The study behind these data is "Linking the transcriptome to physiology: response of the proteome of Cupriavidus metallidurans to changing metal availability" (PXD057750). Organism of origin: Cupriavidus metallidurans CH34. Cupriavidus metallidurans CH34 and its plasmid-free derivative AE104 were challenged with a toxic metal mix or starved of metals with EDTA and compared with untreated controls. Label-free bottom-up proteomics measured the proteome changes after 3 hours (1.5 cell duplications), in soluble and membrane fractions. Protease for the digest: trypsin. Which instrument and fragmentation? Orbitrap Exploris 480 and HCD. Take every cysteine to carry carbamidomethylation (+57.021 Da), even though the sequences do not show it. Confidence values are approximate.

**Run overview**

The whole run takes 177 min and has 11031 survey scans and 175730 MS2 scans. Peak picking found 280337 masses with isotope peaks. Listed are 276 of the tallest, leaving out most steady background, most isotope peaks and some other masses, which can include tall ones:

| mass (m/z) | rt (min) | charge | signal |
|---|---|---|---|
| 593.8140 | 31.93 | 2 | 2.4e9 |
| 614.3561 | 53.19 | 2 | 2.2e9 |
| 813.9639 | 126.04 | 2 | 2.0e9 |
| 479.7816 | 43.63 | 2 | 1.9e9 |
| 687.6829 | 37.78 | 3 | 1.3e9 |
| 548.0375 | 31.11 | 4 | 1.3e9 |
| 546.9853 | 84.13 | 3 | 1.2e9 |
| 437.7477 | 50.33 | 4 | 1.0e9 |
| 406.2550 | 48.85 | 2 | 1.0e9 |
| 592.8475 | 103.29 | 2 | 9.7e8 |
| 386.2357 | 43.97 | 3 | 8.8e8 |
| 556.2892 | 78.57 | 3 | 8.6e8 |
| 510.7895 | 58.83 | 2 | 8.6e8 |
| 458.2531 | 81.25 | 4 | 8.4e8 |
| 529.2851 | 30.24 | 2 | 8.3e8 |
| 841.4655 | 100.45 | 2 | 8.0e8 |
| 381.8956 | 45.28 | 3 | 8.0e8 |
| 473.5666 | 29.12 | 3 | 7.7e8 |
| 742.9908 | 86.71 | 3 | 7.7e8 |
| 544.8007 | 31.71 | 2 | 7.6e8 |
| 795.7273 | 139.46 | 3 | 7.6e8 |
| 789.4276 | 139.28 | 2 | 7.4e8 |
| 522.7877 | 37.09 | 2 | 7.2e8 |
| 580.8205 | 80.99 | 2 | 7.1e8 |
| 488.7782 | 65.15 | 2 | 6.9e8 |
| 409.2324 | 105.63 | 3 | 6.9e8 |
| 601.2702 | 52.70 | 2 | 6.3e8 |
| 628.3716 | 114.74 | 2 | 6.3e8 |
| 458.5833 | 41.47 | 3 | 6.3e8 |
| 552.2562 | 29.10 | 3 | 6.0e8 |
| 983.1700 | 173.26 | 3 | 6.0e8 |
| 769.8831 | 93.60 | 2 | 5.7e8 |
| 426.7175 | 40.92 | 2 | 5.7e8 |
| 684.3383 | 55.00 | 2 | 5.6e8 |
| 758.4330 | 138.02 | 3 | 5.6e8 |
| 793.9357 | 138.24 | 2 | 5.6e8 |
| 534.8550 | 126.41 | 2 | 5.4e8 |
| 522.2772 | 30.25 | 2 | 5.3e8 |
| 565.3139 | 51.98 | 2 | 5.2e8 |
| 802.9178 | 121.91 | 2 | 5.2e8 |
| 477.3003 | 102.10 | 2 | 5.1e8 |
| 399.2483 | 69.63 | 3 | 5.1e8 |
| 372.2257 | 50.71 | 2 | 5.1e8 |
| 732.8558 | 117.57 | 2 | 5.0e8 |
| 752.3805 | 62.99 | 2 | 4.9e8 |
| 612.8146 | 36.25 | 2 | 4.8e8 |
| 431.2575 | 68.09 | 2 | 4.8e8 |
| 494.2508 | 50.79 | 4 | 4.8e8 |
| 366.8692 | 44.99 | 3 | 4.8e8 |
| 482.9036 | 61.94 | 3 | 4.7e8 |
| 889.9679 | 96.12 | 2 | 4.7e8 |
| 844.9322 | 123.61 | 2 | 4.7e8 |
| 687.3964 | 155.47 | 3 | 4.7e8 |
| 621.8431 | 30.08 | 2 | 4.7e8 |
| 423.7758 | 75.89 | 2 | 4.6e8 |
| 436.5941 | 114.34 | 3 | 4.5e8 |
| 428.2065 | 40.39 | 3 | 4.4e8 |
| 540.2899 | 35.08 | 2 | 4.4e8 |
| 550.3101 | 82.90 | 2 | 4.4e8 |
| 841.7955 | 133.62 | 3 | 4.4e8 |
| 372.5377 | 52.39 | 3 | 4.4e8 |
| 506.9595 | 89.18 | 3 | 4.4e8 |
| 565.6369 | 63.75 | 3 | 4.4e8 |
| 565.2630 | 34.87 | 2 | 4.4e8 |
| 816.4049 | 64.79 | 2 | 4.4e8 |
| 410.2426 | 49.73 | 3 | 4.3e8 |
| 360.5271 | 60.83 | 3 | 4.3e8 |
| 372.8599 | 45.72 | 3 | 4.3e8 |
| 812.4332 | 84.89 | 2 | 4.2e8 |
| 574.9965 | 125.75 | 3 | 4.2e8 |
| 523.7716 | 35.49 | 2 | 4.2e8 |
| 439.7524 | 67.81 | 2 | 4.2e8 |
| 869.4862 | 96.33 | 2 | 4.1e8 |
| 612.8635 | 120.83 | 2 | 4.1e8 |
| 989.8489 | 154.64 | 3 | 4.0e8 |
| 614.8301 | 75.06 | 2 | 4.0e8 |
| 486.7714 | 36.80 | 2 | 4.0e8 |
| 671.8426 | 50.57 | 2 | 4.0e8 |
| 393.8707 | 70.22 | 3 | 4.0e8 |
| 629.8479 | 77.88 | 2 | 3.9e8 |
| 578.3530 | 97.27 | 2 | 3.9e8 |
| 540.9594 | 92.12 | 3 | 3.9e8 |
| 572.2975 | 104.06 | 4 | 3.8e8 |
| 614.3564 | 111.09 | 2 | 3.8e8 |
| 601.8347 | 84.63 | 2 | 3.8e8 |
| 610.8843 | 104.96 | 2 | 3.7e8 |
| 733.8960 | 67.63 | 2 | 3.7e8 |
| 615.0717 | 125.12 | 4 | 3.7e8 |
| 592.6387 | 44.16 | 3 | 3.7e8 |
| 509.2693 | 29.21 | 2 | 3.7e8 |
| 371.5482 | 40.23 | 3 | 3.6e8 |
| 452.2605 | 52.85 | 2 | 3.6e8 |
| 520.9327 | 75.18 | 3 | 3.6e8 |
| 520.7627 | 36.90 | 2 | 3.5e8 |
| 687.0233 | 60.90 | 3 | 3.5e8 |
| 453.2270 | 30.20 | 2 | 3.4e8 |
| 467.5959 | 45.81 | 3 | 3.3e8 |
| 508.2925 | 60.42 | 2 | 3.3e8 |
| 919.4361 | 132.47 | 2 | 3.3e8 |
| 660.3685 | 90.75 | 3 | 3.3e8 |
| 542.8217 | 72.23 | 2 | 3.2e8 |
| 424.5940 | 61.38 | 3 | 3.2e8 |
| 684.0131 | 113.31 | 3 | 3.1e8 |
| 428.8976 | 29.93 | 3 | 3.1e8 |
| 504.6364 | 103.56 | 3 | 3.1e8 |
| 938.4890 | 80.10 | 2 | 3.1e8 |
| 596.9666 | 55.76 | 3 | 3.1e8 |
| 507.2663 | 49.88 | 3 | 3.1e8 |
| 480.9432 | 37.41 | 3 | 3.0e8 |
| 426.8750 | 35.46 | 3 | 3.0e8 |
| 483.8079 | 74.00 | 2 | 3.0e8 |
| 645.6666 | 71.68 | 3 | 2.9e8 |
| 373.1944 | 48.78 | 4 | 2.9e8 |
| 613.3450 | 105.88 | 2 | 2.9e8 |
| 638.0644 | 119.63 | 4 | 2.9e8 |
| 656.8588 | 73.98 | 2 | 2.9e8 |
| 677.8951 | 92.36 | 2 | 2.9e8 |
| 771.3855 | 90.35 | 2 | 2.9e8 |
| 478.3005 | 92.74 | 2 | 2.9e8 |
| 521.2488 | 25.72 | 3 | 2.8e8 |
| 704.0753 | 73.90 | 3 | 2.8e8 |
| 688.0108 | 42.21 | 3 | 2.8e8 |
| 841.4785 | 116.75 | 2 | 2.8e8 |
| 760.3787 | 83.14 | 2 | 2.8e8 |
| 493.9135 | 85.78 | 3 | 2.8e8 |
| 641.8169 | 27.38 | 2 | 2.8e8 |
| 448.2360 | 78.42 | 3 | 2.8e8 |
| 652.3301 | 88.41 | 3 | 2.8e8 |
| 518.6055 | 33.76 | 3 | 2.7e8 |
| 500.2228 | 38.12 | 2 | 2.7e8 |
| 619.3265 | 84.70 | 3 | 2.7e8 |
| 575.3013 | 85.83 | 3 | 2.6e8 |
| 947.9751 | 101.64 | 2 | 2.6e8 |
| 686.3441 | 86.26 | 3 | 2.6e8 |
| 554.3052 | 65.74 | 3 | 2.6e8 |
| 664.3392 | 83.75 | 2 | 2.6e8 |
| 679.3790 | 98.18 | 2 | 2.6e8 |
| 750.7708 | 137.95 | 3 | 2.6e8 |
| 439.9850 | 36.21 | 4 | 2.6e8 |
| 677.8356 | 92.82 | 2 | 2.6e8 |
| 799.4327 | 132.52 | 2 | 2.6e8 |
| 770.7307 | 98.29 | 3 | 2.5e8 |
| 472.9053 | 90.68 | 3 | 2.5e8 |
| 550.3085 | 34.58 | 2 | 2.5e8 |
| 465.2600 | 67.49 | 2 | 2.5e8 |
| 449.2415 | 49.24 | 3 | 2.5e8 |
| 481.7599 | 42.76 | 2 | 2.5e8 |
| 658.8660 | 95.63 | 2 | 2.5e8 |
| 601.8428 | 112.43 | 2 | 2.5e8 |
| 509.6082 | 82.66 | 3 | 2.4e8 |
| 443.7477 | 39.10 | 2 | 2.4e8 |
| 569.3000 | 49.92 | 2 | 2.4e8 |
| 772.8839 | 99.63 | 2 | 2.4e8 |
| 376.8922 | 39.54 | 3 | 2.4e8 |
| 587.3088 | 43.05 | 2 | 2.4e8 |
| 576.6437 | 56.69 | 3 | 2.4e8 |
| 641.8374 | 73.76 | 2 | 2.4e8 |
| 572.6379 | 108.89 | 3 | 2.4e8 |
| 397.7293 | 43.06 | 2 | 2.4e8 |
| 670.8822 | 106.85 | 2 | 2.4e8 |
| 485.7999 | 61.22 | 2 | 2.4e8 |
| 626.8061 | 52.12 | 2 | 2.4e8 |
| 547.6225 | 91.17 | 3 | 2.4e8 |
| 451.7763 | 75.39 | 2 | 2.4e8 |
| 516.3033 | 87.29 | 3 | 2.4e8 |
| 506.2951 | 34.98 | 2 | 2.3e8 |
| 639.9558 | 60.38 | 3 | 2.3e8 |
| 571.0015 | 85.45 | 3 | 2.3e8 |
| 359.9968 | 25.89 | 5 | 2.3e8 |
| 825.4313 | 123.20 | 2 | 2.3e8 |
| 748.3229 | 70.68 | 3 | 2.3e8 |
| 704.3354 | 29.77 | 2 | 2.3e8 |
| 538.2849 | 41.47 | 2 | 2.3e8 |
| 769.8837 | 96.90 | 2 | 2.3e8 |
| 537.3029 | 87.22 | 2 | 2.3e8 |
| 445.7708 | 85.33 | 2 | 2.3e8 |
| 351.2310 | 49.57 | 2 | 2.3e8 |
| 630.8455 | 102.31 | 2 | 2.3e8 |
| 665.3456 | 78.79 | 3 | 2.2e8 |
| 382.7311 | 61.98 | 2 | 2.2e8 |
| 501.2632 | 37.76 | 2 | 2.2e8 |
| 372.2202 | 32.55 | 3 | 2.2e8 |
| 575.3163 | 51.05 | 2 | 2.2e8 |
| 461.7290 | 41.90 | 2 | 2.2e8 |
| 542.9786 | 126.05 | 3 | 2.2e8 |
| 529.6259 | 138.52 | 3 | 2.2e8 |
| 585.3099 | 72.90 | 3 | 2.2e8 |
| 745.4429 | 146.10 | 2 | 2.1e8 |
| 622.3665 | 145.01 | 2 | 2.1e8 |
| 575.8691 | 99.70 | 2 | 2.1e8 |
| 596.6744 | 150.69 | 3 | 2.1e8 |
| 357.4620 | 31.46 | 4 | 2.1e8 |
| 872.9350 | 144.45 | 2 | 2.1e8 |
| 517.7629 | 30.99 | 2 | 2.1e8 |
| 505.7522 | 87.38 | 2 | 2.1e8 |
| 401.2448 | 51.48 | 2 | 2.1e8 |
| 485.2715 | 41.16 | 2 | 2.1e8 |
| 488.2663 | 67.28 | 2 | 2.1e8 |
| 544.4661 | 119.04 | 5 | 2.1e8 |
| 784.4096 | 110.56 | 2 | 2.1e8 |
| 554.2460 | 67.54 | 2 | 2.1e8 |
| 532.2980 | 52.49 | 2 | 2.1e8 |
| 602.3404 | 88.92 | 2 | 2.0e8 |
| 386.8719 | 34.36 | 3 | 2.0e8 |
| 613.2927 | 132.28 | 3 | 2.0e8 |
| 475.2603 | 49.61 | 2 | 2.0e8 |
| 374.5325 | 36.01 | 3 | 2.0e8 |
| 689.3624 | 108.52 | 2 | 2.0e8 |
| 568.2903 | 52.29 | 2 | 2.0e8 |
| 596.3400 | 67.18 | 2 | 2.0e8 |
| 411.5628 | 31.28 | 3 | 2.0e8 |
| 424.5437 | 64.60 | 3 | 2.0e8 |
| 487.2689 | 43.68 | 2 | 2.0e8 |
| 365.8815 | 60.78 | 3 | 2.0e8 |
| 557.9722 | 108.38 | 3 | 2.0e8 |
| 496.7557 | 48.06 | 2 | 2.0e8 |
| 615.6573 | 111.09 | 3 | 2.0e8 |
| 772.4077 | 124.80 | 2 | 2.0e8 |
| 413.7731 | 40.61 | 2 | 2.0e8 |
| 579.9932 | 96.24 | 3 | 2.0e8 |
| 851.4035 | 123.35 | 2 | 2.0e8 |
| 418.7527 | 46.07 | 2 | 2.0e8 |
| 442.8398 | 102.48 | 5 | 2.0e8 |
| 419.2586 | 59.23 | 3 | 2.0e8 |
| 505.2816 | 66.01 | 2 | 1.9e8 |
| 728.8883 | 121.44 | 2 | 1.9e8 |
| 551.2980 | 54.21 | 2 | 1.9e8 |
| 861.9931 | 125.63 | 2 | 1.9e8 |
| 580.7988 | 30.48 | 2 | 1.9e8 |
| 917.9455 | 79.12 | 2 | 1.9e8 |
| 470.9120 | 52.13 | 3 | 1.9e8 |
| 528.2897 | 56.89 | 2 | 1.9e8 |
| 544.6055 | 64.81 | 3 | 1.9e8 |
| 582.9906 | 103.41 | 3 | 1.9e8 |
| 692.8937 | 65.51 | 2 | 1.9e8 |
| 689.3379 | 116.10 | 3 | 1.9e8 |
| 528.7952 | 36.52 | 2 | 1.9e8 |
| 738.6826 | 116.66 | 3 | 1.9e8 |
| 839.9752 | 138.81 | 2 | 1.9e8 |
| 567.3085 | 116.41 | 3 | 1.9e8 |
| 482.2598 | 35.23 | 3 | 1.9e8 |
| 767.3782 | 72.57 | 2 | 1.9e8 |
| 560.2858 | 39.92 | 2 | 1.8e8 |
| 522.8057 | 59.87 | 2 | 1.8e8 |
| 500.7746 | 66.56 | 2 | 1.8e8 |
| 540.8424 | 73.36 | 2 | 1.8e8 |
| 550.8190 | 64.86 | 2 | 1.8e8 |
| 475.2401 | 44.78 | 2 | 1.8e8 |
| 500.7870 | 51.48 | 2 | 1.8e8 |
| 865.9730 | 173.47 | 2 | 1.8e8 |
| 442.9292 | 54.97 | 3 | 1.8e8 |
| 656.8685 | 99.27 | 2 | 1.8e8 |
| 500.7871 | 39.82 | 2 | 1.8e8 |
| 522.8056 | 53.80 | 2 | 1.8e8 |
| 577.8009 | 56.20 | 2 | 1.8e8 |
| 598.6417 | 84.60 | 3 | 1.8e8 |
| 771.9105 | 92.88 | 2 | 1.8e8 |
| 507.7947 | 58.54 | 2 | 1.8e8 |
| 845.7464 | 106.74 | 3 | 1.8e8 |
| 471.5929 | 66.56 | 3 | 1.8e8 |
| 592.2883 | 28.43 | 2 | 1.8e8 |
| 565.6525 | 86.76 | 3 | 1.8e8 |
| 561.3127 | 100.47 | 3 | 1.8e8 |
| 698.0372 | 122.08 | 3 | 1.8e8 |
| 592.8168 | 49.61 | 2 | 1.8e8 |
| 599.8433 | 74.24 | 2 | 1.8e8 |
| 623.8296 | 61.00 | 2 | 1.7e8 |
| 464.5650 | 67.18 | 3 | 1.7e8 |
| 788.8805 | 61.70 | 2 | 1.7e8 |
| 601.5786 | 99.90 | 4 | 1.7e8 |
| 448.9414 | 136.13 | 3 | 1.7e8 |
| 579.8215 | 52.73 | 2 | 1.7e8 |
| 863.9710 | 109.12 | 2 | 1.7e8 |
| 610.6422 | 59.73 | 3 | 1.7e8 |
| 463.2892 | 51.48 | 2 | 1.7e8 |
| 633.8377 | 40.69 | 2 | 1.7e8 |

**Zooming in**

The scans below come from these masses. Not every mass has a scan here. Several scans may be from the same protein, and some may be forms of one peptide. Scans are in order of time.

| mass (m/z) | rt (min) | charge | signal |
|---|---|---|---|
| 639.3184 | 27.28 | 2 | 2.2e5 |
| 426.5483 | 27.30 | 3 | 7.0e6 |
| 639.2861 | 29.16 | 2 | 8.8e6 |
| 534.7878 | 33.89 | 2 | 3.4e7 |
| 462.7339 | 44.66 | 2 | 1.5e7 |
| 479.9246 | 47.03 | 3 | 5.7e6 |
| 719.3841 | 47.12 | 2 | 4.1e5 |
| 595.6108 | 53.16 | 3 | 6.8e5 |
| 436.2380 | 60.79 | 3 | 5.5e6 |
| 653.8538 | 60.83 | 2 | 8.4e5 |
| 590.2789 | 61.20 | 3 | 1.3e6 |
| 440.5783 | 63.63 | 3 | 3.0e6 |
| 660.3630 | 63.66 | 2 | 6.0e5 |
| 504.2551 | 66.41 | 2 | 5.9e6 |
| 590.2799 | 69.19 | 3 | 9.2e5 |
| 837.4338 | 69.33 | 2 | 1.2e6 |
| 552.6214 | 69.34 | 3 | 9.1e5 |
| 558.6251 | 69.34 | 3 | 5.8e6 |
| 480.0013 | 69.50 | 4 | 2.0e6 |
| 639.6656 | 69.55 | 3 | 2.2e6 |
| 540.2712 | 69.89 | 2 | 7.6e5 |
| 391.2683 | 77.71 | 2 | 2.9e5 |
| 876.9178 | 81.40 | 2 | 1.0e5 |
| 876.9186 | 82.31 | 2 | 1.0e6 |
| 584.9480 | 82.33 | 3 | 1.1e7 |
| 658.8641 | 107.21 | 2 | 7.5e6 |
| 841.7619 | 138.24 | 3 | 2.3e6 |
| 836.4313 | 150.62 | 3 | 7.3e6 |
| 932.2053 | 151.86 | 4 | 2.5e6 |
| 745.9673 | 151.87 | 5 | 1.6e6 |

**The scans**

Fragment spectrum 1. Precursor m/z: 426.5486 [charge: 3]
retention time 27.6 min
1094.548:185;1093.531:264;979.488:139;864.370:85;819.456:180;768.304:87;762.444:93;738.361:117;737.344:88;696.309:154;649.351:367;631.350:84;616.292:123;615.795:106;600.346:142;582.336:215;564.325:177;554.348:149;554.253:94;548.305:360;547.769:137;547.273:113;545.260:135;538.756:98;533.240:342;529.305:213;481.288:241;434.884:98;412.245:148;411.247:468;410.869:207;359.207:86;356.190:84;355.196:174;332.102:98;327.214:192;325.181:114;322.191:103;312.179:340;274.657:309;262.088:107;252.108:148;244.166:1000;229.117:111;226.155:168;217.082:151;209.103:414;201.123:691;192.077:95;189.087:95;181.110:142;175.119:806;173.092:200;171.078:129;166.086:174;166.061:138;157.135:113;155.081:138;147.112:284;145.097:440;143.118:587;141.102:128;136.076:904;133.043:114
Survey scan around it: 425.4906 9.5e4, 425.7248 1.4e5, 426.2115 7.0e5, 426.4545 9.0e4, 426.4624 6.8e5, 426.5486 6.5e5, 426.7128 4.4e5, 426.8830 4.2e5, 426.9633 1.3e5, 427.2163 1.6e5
Top candidate: GIRPGTYCEPK 0.99
Protein: Aconitate hydratase B (acnB, Q1LCH1)
Explained peaks:
imm(C(cam)): 133.04
imm(Y): 136.08
a2: 143.12
y1: 147.11
y2-H2O: 226.16
y2: 244.17
b3: 327.21
y3-H2O: 355.20
b5: 481.29
y4: 533.24
y9-H2O++: 545.26
b6-H2O: 564.33
b6: 582.34
y5: 696.31

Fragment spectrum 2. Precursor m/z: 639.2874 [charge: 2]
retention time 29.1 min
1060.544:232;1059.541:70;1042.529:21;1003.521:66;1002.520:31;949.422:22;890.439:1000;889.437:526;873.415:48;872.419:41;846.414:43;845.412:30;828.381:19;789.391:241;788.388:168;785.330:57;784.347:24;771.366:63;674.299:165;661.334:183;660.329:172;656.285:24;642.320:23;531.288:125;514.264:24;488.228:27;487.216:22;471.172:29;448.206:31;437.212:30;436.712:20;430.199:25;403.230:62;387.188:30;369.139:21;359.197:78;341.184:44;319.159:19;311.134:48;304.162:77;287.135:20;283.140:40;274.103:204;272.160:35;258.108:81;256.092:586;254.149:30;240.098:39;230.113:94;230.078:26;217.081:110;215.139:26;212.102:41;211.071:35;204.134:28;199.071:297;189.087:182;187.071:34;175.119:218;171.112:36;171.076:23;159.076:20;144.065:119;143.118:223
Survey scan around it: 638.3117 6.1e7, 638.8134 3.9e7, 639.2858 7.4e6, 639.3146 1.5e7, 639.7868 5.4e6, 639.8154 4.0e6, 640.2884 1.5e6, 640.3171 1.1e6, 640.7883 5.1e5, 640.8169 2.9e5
Top candidate: EGAAFQPEEDGK 0.90
Protein: Aconitate hydratase B (acnB, Q1LCH1)
Explained peaks:
a2: 159.08
b2: 187.07
y2: 204.13
a3: 230.11
b3-H2O: 240.10
b3: 258.11
b4-H2O: 311.13
y3: 319.16
y4: 448.21
y6-H2O: 656.29
y6: 674.30
y7-H2O: 784.35
y7-NH3: 785.33
y8: 949.42
Likely interfering peptide: DTGITQEQVER, 2+, precursor 638.31. Ions: y1 175.12, b2 217.08, b3 274.10, y2 304.16, b4 387.19, y3 403.23, y4 531.29, y5 660.33, y6 788.39, y7 889.44, y8 1002.52, y9 1059.54

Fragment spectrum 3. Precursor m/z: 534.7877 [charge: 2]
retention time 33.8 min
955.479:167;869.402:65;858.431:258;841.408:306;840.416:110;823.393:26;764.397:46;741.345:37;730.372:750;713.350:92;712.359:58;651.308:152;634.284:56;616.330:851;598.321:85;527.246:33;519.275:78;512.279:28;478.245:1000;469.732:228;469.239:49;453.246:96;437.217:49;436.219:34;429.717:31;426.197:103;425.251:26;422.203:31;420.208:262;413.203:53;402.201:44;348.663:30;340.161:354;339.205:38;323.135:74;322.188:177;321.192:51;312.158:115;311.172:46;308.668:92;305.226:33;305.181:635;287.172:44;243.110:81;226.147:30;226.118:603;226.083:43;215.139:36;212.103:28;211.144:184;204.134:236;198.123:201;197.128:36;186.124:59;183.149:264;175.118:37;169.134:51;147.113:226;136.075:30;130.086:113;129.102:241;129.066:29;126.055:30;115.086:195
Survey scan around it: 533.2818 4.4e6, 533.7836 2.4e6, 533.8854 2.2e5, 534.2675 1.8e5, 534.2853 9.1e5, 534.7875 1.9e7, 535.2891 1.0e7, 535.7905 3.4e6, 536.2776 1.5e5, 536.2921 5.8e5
Top candidate: LPQNPVDTGK 0.99
Protein: Aconitate hydratase B (acnB, Q1LCH1)
Explained peaks:
y1-H2O: 129.10
y1-NH3: 130.09
y1: 147.11
internal PV-CO: 169.13
a2: 183.15
y2-H2O: 186.12
internal PV: 197.13
internal PQ-CO: 198.12
y2: 204.13
b2: 211.14
internal NP: 212.10
internal PQ: 226.12
internal QN: 243.11
y3-H2O: 287.17
y3: 305.18
y6++: 308.67
internal NPV: 311.17
b3-H2O: 321.19
b3: 339.21
internal PQN: 340.16
y4-H2O: 402.20
internal PVDT: 413.20
y4: 420.21
a4: 425.25
internal NPVD: 426.20
y8++: 429.72
b4-NH3: 436.22
internal PQNP: 437.22
b4: 453.25
y9-H2O++: 469.24
y9-NH3++: 469.73
y9++: 478.25
y5: 519.28
y6-H2O: 598.32
y6: 616.33
internal PQNPVD: 651.31
y7-H2O: 712.36
y7-NH3: 713.35
y7: 730.37
b7: 764.40
y8-H2O: 840.42
y8-NH3: 841.41
y8: 858.43
y9: 955.48

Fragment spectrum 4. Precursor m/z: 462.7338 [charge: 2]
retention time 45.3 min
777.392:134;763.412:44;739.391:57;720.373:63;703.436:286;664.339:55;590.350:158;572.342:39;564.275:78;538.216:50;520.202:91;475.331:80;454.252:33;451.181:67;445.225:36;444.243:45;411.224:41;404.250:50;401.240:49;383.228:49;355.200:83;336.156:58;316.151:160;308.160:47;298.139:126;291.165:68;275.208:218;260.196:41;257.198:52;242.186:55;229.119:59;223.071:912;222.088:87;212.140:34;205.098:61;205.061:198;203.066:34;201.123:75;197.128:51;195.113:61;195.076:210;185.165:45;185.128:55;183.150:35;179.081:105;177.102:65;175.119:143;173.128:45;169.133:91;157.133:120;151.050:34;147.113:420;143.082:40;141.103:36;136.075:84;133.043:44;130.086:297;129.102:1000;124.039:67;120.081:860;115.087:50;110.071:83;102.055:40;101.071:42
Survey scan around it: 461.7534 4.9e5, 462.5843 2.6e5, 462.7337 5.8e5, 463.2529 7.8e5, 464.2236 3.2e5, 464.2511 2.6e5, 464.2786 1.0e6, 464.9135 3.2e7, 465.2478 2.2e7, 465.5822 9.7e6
Top candidate: FGGVCLGSK 0.99
Protein: Aconitate hydratase B (acnB, Q1LCH1)
Explained peaks:
imm(F): 120.08
y1-H2O: 129.10
y1-NH3: 130.09
imm(C(cam)): 133.04
y1: 147.11
a2: 177.10
b2: 205.10
y3: 291.17
y4: 404.25
y5: 564.28
y7: 720.37
y8: 777.39

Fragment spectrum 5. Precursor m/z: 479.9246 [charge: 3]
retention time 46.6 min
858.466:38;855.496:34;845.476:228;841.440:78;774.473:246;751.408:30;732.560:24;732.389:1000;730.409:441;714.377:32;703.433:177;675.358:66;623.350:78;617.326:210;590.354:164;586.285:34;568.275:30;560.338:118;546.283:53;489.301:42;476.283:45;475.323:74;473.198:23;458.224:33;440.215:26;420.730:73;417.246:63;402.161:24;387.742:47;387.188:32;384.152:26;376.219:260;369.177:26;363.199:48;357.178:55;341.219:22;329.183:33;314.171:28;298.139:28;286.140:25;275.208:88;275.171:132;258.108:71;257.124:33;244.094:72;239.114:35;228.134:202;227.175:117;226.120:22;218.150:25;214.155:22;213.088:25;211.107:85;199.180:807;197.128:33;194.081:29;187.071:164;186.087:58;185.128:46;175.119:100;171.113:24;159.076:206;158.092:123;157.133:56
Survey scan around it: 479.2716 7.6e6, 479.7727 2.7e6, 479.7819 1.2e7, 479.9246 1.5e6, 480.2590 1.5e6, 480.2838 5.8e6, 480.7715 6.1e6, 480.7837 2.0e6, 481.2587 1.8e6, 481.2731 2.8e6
Top candidate: THHTLPQFISTR 0.90
Protein: Aconitate hydratase B (acnB, Q1LCH1)
Explained peaks:
y1-NH3: 158.09
y1: 175.12
b2: 239.11
y3: 363.20
y4: 476.28
y5: 623.35
y6: 751.41
Likely interfering peptide: IIGDAITGAK, 2+, precursor 479.78. Ions: y2 218.15, b2 227.18, y3 275.17, y4 376.22, y5 489.30, y6 560.34, y8 732.39, y9 845.48

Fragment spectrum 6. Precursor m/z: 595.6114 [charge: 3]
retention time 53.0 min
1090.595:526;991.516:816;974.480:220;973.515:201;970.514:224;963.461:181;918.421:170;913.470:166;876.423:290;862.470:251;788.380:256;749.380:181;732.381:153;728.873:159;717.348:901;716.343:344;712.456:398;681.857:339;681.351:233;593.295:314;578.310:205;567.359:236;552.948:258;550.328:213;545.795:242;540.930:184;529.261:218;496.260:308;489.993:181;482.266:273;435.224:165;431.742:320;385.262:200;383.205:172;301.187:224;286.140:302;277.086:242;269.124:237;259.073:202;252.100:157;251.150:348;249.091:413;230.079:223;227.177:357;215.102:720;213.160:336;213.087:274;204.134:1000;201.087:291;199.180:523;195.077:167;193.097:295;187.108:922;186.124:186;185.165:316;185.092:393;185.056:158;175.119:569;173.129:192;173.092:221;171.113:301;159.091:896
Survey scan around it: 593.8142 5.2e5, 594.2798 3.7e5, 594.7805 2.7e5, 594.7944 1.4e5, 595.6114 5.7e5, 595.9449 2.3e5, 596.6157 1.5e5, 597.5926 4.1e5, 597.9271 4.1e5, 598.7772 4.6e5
Top candidate: M(+15.99)EM(+15.99)GDVVELRPYEGK 0.99
Protein: Aconitate hydratase B (acnB, Q1LCH1)
Explained peaks:
y2-H2O: 186.12
y2-NH3: 187.11
y2: 204.13
b2-CH4SO: 213.09
a2: 249.09
b2-H2O: 259.07
b2: 277.09
y7++: 431.74
y8++: 496.26
y9++: 545.80
y5: 593.30
y12++: 681.35
y12++ M+1: 681.86
y6-NH3: 732.38
y6: 749.38
y7: 862.47
y8-H2O: 973.52
y8-NH3: 974.48
y8: 991.52
y9: 1090.60

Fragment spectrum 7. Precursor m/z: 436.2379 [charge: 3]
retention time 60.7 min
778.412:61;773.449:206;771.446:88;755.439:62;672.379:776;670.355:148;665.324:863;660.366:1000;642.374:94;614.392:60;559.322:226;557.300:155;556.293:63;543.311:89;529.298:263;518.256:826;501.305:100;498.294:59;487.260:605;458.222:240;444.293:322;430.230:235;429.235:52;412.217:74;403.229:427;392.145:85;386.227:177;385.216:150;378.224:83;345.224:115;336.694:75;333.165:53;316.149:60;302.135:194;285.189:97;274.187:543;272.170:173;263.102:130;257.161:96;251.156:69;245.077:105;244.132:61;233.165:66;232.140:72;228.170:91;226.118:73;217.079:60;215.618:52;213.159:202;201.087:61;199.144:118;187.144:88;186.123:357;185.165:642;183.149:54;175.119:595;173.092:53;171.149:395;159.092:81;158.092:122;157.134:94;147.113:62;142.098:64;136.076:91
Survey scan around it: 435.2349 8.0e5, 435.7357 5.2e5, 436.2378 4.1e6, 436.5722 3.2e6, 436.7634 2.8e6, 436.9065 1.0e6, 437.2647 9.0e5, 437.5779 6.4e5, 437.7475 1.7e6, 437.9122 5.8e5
Top candidate: VKSDVLFDEVR 0.99
Protein: Aconitate hydratase B (acnB, Q1LCH1)
Explained peaks:
y1-NH3: 158.09
y1: 175.12
b4++: 215.62
b2: 228.17
y2-NH3: 257.16
y2: 274.19
internal SDV: 302.14
y5++: 333.17
y3-H2O: 385.22
b7-H2O++: 386.23
internal FDE: 392.15
y3: 403.23
b4-H2O: 412.22
b4: 430.23
a5: 501.31
y4: 518.26
b5: 529.30
y5: 665.32
b7-H2O: 771.45
y6: 778.41
Likely interfering peptide: VLTDVLGR, 2+, precursor 436.76. Ions: b2 213.16, y2 232.14, y3 345.22, b4 429.24, y4 444.29, y5 559.32, y6 660.37, y7 773.45

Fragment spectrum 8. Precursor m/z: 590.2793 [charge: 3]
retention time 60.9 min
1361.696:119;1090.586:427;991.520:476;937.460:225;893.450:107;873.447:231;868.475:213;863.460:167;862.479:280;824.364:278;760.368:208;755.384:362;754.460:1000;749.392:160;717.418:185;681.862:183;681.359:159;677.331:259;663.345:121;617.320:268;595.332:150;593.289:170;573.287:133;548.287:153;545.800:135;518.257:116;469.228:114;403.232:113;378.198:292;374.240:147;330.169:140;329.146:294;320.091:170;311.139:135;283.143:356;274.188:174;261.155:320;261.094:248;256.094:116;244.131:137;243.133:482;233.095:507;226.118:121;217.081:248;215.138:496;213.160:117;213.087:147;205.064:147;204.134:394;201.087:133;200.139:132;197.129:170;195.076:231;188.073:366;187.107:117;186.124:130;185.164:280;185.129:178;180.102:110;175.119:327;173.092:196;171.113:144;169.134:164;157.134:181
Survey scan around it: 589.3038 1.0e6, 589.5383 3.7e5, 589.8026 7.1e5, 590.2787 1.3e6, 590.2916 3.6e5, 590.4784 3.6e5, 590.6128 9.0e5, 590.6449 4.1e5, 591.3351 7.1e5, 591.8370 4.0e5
Relative to scan 6, this peptide measures about 16.00 Da lighter. The peaks in common include scan 6's y2, y5, y6, y7, y8, y9, y9++ and y12++. Moved by the same mass: scan 6's b2 to 261.09.
Top candidate: MEM(+15.99)GDVVELRPYEGK 0.95
Protein: Aconitate hydratase B (acnB, Q1LCH1)
Explained peaks:
y2-H2O: 186.12
y2-NH3: 187.11
y2: 204.13
a2: 233.10
b2: 261.09
internal M(+15.99)GD: 320.09
y9++: 545.80
y5: 593.29
y10++: 595.33
y12++: 681.36
y12++ M+1: 681.86
y6: 749.39
y7: 862.48
y8: 991.52
y9: 1090.59
y12: 1361.70

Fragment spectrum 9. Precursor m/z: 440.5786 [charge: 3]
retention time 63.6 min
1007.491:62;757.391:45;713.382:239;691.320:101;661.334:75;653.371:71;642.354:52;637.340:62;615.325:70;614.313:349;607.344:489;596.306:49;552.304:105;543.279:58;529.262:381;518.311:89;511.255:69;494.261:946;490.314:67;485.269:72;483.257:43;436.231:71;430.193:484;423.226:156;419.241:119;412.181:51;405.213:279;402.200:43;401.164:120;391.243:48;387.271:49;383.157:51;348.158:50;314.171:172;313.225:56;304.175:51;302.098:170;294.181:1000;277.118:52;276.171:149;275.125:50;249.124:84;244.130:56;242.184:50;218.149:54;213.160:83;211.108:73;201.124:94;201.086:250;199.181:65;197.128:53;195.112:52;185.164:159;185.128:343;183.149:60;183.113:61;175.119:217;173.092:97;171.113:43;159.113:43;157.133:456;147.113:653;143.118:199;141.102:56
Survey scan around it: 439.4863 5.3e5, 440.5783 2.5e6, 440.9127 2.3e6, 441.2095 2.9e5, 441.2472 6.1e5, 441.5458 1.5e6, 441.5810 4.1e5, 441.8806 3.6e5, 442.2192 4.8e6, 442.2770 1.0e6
Top candidate: ALKN(+0.98)GEVIAEFK 0.95
Protein: Aconitate hydratase B (acnB, Q1LCH1)
Explained peaks:
y1: 147.11
a2: 157.13
internal AE-CO: 173.09
b2: 185.13
internal VI-CO: 185.16
internal AE: 201.09
internal VI: 213.16
internal LK: 242.18
internal KN(+0.98): 244.13
internal EF-CO: 249.12
y2-H2O: 276.17
internal EF: 277.12
y2: 294.18
internal N(+0.98)GE: 302.10
y5++: 304.18
b3: 313.23
internal IAE: 314.17
internal AEF: 348.16
internal N(+0.98)GEV: 401.16
y3-H2O: 405.21
y3: 423.23
internal KN(+0.98)GE: 430.19
b5: 485.27
y4: 494.26
b6-H2O: 596.31
y5: 607.34
b6: 614.31
b7: 713.38

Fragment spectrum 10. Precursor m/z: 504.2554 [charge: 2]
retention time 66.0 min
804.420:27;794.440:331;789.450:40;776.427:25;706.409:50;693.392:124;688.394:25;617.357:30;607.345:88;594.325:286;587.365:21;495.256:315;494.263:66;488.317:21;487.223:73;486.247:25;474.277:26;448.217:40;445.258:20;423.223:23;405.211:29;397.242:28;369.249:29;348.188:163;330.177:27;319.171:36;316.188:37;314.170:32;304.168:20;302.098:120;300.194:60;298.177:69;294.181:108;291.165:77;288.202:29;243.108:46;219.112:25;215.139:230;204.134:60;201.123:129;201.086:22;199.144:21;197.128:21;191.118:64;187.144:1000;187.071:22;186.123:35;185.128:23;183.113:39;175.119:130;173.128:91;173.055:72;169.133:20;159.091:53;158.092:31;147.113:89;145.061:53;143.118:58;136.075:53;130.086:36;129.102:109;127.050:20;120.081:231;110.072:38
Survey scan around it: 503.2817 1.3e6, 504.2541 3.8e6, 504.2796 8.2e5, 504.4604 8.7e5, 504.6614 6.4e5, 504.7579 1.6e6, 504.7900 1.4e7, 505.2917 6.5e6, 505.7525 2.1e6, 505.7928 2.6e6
Relative to scan 9, the neutral mass is about 312.22 Da lighter. Shared peaks include scan 9's y1, y2, y3, y4 and y5. Shifted by that mass: scan 9's b5 to 173.06 (b2 here), b6 to 302.10 (b3 here).
Top candidate: N(+0.98)GEVIAEFK 0.98
Protein: Aconitate hydratase B (acnB, Q1LCH1)
Explained peaks:
imm(F): 120.08
y1-H2O: 129.10
y1-NH3: 130.09
a2: 145.06
y1: 147.11
b2: 173.06
y2: 294.18
b3: 302.10
internal IAE: 314.17
y3-H2O: 405.21
y3: 423.22
y4: 494.26
y5: 607.35
y6: 706.41

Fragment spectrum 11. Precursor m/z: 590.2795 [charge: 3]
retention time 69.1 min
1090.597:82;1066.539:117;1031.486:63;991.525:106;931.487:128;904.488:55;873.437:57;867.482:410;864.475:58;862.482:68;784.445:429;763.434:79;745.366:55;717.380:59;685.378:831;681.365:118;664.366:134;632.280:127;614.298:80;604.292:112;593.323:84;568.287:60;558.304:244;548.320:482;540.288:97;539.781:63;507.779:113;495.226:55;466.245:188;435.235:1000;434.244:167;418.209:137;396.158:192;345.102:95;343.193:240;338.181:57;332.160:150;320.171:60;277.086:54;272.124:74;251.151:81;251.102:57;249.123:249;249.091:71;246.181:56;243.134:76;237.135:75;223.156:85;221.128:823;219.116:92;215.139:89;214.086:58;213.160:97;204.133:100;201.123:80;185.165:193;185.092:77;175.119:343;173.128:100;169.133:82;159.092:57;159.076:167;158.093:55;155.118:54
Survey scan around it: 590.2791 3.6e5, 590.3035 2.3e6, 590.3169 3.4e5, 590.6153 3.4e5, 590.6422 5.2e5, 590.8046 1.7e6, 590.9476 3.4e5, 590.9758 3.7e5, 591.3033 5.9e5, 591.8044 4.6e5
Same precursor as scan 8, but 8 min later. A modification may sit on another residue here, which would move the fragments between the two sites. The peaks in common include scan 8's y2, y7, y8, y9 and y12++.
Top candidate: M(+15.99)EMGDVVELRPYEGK 0.75 or MEM(+15.99)GDVVELRPYEGK 0.15
Localization is not certain.
Protein: Aconitate hydratase B (acnB, Q1LCH1)
Explained peaks (top candidate):
y2: 204.13
a2: 249.09
b2: 277.09
y12++: 681.37
y7: 862.48
y8: 991.53
y9: 1090.60

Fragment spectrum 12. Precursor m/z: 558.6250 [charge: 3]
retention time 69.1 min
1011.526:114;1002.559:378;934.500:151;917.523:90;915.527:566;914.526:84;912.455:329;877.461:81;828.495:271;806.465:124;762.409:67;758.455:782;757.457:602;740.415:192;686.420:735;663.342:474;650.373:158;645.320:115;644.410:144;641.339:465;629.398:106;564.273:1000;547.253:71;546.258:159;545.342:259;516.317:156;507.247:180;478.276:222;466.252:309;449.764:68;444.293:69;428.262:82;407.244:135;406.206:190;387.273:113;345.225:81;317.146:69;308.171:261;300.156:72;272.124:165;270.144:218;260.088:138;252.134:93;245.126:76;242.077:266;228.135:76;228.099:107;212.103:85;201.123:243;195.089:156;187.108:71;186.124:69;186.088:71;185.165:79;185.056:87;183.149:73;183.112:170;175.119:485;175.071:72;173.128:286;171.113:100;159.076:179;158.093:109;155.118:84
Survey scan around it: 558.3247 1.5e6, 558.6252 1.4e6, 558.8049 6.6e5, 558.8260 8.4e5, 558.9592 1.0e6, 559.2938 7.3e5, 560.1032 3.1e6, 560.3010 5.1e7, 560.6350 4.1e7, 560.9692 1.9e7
Top candidate: GHLVAYVGDVVGTGSSR 0.99
Protein: Aconitate hydratase B (acnB, Q1LCH1)
Explained peaks:
y1-NH3: 158.09
y1: 175.12
b2: 195.09
y2-NH3: 245.13
internal VGD: 272.12
b3: 308.17
y4: 406.21
b4: 407.24
b5: 478.28
y5: 507.25
y6-H2O: 546.26
y6-NH3: 547.25
y6: 564.27
b6: 641.34
y7: 663.34
b7: 740.42
y8: 762.41
b9: 912.46
b10: 1011.53
Likely interfering peptide: LSSAAGLELVR, 2+, precursor 558.32. Ions: b2 201.12, y3 387.27, y4 516.32, y5 629.40, y6 686.42, y7 757.46, y8 828.50, y9 915.53, y10 1002.56

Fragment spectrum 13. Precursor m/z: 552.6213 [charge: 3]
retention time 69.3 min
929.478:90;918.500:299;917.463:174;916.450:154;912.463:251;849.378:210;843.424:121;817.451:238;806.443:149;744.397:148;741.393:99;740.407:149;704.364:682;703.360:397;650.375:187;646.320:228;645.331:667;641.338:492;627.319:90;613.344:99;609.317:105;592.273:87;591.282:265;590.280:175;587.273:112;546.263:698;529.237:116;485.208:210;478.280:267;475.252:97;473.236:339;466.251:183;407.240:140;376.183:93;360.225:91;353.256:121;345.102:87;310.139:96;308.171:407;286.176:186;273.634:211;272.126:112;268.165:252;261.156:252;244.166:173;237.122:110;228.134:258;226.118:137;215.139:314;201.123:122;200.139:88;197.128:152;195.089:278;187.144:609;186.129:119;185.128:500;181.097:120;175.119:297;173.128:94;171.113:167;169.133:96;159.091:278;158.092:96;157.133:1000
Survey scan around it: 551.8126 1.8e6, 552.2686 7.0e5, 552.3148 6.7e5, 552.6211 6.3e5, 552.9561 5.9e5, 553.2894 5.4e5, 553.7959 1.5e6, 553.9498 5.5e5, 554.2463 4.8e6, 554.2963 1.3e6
Top candidate: GHLVAYVGDVVGT(-18.01)GSSR 0.40 or GHLVAYVGDVVGTGSS(-18.01)R 0.25 or GHLVAYVGDVVGTGS(-18.01)SR 0.25
Localization is not certain.
Protein: Aconitate hydratase B (acnB, Q1LCH1)
Explained peaks (top candidate):
y1-NH3: 158.09
y1: 175.12
b2: 195.09
internal VGD: 272.13
y6++: 273.63
b3: 308.17
b4: 407.24
b5: 478.28
y6-NH3: 529.24
y6: 546.26
a6: 613.34
y7-H2O: 627.32
b6: 641.34
y7: 645.33
b7: 740.41
y8: 744.40
b9: 912.46
y10: 916.45

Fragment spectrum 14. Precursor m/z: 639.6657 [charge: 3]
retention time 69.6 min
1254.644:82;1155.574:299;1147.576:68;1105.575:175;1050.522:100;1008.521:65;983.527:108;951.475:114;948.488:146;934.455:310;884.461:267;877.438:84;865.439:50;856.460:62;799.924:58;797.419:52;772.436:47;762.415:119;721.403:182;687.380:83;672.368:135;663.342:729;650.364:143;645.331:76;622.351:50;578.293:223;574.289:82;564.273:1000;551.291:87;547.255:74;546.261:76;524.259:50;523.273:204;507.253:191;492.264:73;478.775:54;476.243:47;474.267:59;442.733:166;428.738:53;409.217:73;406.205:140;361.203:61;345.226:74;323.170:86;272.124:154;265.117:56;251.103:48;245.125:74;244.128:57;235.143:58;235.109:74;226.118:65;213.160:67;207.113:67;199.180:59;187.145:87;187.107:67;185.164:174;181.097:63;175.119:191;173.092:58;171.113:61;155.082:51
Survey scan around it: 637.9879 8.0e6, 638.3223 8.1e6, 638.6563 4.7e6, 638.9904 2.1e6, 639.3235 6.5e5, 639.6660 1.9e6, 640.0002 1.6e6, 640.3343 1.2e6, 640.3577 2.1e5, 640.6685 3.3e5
Compared with scan 12, the neutral mass is about 243.12 Da heavier. Shared peaks include scan 12's y1, y4, y5, y6, y7 and y8. Moved by the same mass: that scan's b3 to 551.29 (b5 here), b4 to 650.36 (b6 here), b5 to 721.40 (b7 here), b6 to 884.46 (b8 here), b7 to 983.53 (b9 here).
Top candidate: DKGHLVAYVGDVVGTGSSR 0.99
Protein: Aconitate hydratase B (acnB, Q1LCH1)
Explained peaks:
internal VA: 171.11
y1: 175.12
internal LV-CO: 185.16
internal AY-CO: 207.11
internal LV: 213.16
b2-H2O: 226.12
internal AY: 235.11
b2: 244.13
y2-NH3: 245.13
internal VGD: 272.12
y7-H2O++: 323.17
b7++: 361.20
y4: 406.21
b8++: 442.73
b9++: 492.26
y5: 507.25
y6-H2O: 546.26
y6-NH3: 547.26
b5: 551.29
y6: 564.27
b11++: 578.29
y7-H2O: 645.33
b6: 650.36
y7: 663.34
b7: 721.40
y8: 762.42
y16-H2O++: 799.92
y9: 877.44
b8: 884.46
y10: 934.46
b9: 983.53
b11: 1155.57
b12: 1254.64

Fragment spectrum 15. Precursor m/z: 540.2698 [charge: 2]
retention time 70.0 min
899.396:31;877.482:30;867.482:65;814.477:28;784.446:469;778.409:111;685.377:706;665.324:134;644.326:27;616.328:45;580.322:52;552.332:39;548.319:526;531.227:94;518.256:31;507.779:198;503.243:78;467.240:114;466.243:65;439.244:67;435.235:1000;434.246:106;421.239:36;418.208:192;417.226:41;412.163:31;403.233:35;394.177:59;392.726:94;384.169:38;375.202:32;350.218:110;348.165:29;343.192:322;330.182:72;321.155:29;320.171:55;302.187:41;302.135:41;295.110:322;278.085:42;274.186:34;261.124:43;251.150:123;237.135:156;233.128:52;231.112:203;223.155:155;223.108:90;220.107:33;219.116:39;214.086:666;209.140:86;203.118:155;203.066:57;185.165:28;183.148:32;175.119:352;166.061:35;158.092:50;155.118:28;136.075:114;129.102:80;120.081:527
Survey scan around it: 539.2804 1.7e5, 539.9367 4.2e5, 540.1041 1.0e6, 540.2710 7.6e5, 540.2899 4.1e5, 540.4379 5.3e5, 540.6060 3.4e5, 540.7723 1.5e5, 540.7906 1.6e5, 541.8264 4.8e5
Against scan 7, this peptide measures about 227.17 Da lighter. Shared peaks include that scan's y1, y2, y3, y4, y5 and y6. Moved by the same mass: scan 7's b4 to 203.07 (b2 here), b5 to 302.14 (b3 here).
Top candidate: SDVLFDEVR 0.99
Protein: Aconitate hydratase B (acnB, Q1LCH1)
Explained peaks:
imm(F): 120.08
y1-NH3: 158.09
y1: 175.12
b2: 203.07
y2: 274.19
b3: 302.14
y3: 403.23
y7++: 439.24
y4: 518.26
y5: 665.32
y6: 778.41
y7: 877.48

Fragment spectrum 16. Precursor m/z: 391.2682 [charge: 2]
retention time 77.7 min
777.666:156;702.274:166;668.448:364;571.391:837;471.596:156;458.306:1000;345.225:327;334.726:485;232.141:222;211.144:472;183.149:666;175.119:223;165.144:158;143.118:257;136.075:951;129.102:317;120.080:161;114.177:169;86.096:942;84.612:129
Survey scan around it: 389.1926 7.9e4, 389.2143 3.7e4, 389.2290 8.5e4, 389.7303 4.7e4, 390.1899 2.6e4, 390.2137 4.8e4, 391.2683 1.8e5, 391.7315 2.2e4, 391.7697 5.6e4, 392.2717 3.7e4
Top candidate: IPLIIGR 0.99
Protein: Aconitate hydratase B (acnB, Q1LCH1)
Explained peaks:
imm(L/I): 86.10
y1: 175.12
a2: 183.15
b2: 211.14
y2: 232.14
y6++: 334.73
y3: 345.23
y4: 458.31
y5: 571.39
y6: 668.45

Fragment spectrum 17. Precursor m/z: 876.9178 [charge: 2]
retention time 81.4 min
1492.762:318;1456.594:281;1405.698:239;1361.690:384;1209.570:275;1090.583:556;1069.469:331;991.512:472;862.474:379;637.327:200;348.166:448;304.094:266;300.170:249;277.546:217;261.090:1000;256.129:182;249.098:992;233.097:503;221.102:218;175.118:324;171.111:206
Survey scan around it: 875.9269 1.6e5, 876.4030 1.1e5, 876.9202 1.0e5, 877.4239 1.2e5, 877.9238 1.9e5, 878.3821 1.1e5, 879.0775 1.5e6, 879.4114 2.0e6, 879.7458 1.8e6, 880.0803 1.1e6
Against scan 8, the neutral mass is about 16.00 Da lighter. Recurring here: that scan's b2, y7, y8, y9 and y12.
Top candidate: MEMGDVVELRPYEGK 0.90
Protein: Aconitate hydratase B (acnB, Q1LCH1)
Explained peaks:
a2: 233.10
b2: 261.09
internal MGD: 304.09
y7: 862.47
y8: 991.51
y9: 1090.58
y12: 1361.69
y13: 1492.76

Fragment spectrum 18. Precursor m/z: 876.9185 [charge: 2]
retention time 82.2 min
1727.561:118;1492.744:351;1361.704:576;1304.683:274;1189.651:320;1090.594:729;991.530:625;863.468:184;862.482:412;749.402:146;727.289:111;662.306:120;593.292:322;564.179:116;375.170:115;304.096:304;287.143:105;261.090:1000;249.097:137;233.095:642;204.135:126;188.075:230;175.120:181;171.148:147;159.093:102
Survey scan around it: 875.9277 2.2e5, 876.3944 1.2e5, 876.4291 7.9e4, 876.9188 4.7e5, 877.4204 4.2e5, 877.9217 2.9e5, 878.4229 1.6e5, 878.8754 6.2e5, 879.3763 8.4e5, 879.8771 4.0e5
Same precursor as scan 17. Shared peaks include that scan's b2, y7, y8, y9, y12 and y13.
Top candidate: MEMGDVVELRPYEGK 0.99
Protein: Aconitate hydratase B (acnB, Q1LCH1)
Explained peaks:
y2: 204.14
a2: 233.10
b2: 261.09
internal MGD: 304.10
b5: 564.18
y5: 593.29
y6: 749.40
y7: 862.48
y8: 991.53
y9: 1090.59
y10: 1189.65
y11: 1304.68
y12: 1361.70
y13: 1492.74

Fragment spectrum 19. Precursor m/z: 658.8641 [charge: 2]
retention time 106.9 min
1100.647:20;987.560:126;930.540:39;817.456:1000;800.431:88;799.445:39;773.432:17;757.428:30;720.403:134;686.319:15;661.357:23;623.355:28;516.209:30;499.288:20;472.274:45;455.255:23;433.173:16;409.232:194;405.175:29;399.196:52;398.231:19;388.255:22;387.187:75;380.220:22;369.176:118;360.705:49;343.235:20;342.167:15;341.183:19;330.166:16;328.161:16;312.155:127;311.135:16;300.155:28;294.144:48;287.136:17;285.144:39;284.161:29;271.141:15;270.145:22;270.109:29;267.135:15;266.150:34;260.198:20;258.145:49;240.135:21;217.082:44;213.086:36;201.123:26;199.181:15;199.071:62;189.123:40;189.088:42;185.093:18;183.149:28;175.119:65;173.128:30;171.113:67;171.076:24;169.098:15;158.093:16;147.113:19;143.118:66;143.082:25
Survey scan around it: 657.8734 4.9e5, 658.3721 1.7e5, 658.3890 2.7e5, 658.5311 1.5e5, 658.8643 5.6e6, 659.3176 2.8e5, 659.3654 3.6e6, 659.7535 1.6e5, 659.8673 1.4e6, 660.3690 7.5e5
Top candidate: ESLGLPPSTLFR 0.99
Protein: Aconitate hydratase B (acnB, Q1LCH1)
Explained peaks:
internal LG-CO: 143.12
y1-NH3: 158.09
internal LG: 171.11
internal SL-CO: 173.13
y1: 175.12
internal PS: 185.09
a2: 189.09
b2-H2O: 199.07
internal SL: 201.12
b2: 217.08
internal SLG-H2O: 240.14
internal SLG: 258.15
b3-H2O: 312.16
b3: 330.17
y6++: 360.71
b4-H2O: 369.18
b4: 387.19
y7++: 409.23
y5: 623.36
y6: 720.40
y7-H2O: 799.45
y7-NH3: 800.43
y7: 817.46
y8: 930.54
y9: 987.56
y10: 1100.65

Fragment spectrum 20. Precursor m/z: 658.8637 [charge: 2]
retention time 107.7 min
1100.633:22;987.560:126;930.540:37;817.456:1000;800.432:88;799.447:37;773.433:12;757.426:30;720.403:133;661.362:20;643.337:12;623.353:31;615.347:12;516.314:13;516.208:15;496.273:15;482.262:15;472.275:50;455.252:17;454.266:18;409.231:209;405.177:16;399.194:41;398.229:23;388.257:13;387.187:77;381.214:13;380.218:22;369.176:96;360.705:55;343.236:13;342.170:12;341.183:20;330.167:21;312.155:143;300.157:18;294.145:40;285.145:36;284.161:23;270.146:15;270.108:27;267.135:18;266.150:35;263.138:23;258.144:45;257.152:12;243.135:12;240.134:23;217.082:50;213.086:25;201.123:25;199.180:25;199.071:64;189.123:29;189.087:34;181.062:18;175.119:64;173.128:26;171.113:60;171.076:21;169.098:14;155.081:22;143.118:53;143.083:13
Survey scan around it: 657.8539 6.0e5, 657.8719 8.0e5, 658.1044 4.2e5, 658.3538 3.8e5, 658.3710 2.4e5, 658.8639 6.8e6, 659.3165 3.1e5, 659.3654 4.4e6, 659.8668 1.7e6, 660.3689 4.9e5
Same precursor as scan 19. Recurring here: that scan's y1, y5, y6, y6++, y7, y7++, y8 and y9.
Top candidate: ESLGLPPSTLFR 0.99
Protein: Aconitate hydratase B (acnB, Q1LCH1)
Explained peaks:
internal LG-CO: 143.12
internal LG: 171.11
internal SL-CO: 173.13
y1: 175.12
a2: 189.09
b2-H2O: 199.07
internal SL: 201.12
b2: 217.08
internal SLG-H2O: 240.13
internal SLG: 258.14
b3-H2O: 312.16
b3: 330.17
y6++: 360.71
b4-H2O: 369.18
b4: 387.19
y7++: 409.23
b5-H2O: 482.26
internal PPSTL: 496.27
y5: 623.35
y6: 720.40
y7-H2O: 799.45
y7-NH3: 800.43
y7: 817.46
y8: 930.54
y9: 987.56

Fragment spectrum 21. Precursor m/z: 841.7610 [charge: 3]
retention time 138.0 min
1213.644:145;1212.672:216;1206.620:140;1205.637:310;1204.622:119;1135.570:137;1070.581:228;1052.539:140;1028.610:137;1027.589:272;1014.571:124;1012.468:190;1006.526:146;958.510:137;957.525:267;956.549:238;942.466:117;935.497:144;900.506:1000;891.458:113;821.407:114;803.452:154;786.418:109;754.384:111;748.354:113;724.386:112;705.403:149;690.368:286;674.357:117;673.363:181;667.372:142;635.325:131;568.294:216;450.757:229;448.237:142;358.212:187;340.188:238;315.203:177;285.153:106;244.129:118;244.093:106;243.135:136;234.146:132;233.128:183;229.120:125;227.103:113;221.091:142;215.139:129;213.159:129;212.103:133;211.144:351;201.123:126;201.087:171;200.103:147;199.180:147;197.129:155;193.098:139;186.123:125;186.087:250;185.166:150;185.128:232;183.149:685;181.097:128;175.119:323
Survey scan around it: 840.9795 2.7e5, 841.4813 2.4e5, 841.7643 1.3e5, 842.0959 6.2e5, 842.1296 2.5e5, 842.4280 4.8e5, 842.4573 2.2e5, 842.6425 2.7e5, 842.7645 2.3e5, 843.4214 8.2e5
Top candidate: IAPIFYNTM(+15.99)EDAGALPIELDVSK 0.90
Protein: Aconitate hydratase B (acnB, Q1LCH1)
Explained peaks:
b2: 185.13
internal AGA: 200.10
y2: 234.15
internal DAG: 244.09
y3-H2O: 315.20
internal PIE: 340.19
internal PIF: 358.21
y4: 448.24
y8++: 450.76
internal PIELDV: 667.37
y6: 690.37
b6: 705.40
y7-NH3: 786.42
y7: 803.45
y8: 900.51
y12: 1212.67

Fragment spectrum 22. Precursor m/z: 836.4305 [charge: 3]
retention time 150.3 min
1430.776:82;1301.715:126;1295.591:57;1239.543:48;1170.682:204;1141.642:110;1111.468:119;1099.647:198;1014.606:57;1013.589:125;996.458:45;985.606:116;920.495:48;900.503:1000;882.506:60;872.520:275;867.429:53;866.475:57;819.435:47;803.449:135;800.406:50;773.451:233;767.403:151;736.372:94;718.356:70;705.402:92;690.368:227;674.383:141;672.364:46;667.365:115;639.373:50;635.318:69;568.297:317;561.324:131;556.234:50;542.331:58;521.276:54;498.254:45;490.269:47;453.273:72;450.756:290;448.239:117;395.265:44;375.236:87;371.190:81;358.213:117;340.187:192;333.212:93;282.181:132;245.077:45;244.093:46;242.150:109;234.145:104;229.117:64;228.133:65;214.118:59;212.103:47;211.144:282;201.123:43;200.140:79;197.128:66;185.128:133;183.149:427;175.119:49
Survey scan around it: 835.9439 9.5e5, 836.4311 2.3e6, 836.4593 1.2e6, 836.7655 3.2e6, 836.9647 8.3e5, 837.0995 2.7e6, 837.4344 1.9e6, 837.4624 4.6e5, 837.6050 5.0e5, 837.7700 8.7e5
Compared with scan 21, this peptide measures about 15.99 Da lighter. Recurring here: that scan's b2, b6, y2, y4, y6, y7, y8 and y8++.
Top candidate: IAPIFYNTMEDAGALPIELDVSK 0.99
Protein: Aconitate hydratase B (acnB, Q1LCH1)
Explained peaks:
b2: 185.13
y2: 234.15
internal GAL: 242.15
internal DAG: 244.09
b3: 282.18
y3: 333.21
internal PIE: 340.19
internal PIF: 358.21
b4: 395.27
y4: 448.24
y8++: 450.76
internal LPIE: 453.27
internal PIFY: 521.28
b5: 542.33
y5: 561.32
internal PIELD: 568.30
internal PIFYN: 635.32
internal PIELDV: 667.37
y6: 690.37
b6: 705.40
y7: 803.45
b7: 819.44
y8: 900.50
b8: 920.50
y9: 1013.59
y11: 1141.64
b11: 1295.59

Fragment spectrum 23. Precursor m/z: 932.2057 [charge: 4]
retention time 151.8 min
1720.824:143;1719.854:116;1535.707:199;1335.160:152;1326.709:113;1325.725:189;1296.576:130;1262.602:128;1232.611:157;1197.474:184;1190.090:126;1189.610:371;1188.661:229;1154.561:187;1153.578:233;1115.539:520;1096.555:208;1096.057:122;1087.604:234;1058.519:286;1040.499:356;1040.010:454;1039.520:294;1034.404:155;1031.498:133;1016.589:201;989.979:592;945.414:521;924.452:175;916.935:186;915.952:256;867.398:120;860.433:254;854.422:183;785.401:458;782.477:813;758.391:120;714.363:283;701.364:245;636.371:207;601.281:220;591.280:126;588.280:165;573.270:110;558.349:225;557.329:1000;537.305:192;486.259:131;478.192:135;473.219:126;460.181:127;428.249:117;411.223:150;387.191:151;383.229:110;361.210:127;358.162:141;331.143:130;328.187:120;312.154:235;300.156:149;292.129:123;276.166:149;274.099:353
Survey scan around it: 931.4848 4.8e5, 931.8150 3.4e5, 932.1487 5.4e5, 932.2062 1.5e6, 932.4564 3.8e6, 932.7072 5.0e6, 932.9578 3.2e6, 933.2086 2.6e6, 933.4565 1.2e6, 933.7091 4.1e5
Top candidate: DELKDLACLGFSADLVMQSFCHTAAYPKPVDVK 0.99
Protein: Aconitate hydratase B (acnB, Q1LCH1)
Explained peaks:
internal GFS: 292.13
internal DLA: 300.16
internal PVD: 312.15
internal DLV: 328.19
internal CLG: 331.14
b3: 358.16
y3: 361.21
y7-NH3++: 383.23
internal SADL: 387.19
internal PVDV: 411.22
internal KDLA: 428.25
b8++: 473.22
b4: 486.26
internal PKPVD: 537.31
y5: 557.33
b5: 601.28
internal PKPVDV: 636.37
b6: 714.36
y7: 782.48
b7: 785.40
y15++: 860.43
y16-NH3++: 915.95
y16++: 924.45
y17++: 989.98
y9: 1016.59
y18++: 1039.52
b9-H2O: 1040.50
b9: 1058.52
y10: 1087.60
y19++: 1096.06
y19++ M+1: 1096.56
b10: 1115.54
y20++: 1153.58
y11: 1188.66
y22++: 1232.61
b11: 1262.60
y12: 1325.73
b14: 1535.71
y15: 1719.85

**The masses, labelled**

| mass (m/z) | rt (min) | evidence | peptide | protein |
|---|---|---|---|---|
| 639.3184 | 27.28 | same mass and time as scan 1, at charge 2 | GIRPGTYCEPK | acnB |
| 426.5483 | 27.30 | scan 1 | GIRPGTYCEPK | acnB |
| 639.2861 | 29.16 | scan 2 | EGAAFQPEEDGK | acnB |
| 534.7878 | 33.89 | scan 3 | LPQNPVDTGK | acnB |
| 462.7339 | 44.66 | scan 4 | FGGVCLGSK | acnB |
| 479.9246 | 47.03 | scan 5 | THHTLPQFISTR | acnB |
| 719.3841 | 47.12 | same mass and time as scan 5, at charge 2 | THHTLPQFISTR | acnB |
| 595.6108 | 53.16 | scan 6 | M(+15.99)EM(+15.99)GDVVELRPYEGK | acnB |
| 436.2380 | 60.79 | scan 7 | VKSDVLFDEVR | acnB |
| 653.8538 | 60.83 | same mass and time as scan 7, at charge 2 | VKSDVLFDEVR | acnB |
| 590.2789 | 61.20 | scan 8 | MEM(+15.99)GDVVELRPYEGK | acnB |
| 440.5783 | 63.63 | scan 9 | ALKN(+0.98)GEVIAEFK | acnB |
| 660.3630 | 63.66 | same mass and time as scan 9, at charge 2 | ALKN(+0.98)GEVIAEFK | acnB |
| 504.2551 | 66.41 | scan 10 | N(+0.98)GEVIAEFK | acnB |
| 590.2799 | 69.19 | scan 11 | M(+15.99)EMGDVVELRPYEGK (site uncertain) | acnB |
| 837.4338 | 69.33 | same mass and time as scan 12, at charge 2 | GHLVAYVGDVVGTGSSR | acnB |
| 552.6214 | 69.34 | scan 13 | GHLVAYVGDVVGT(-18.01)GSSR (site uncertain) | acnB |
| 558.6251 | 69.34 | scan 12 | GHLVAYVGDVVGTGSSR | acnB |
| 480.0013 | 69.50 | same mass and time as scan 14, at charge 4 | DKGHLVAYVGDVVGTGSSR | acnB |
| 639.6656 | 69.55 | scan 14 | DKGHLVAYVGDVVGTGSSR | acnB |
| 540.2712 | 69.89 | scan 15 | SDVLFDEVR | acnB |
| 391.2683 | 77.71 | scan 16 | IPLIIGR | acnB |
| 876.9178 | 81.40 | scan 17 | MEMGDVVELRPYEGK | acnB |
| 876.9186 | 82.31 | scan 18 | MEMGDVVELRPYEGK | acnB |
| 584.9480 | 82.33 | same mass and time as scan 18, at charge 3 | MEMGDVVELRPYEGK | acnB |
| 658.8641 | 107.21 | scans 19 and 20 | ESLGLPPSTLFR | acnB |
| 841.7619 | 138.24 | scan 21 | IAPIFYNTM(+15.99)EDAGALPIELDVSK | acnB |
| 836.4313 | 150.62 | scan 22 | IAPIFYNTMEDAGALPIELDVSK | acnB |
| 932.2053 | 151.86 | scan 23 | DELKDLACLGFSADLVMQSFCHTAAYPKPVDVK | acnB |
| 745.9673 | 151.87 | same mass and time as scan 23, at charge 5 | DELKDLACLGFSADLVMQSFCHTAAYPKPVDVK | acnB |

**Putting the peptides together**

- Scans 1, 2, 3, 4, 5, 6, 7, 8, 9, 10, 11, 12, 13, 14, 15, 16, 17, 18, 19, 20, 21, 22 and 23: 16 peptides of Aconitate hydratase B (acnB, Q1LCH1). These scans cover residues 207-218, 230-248, 271-340, 345-351, 359-380, 400-410 and 426-470 of its 863 residues.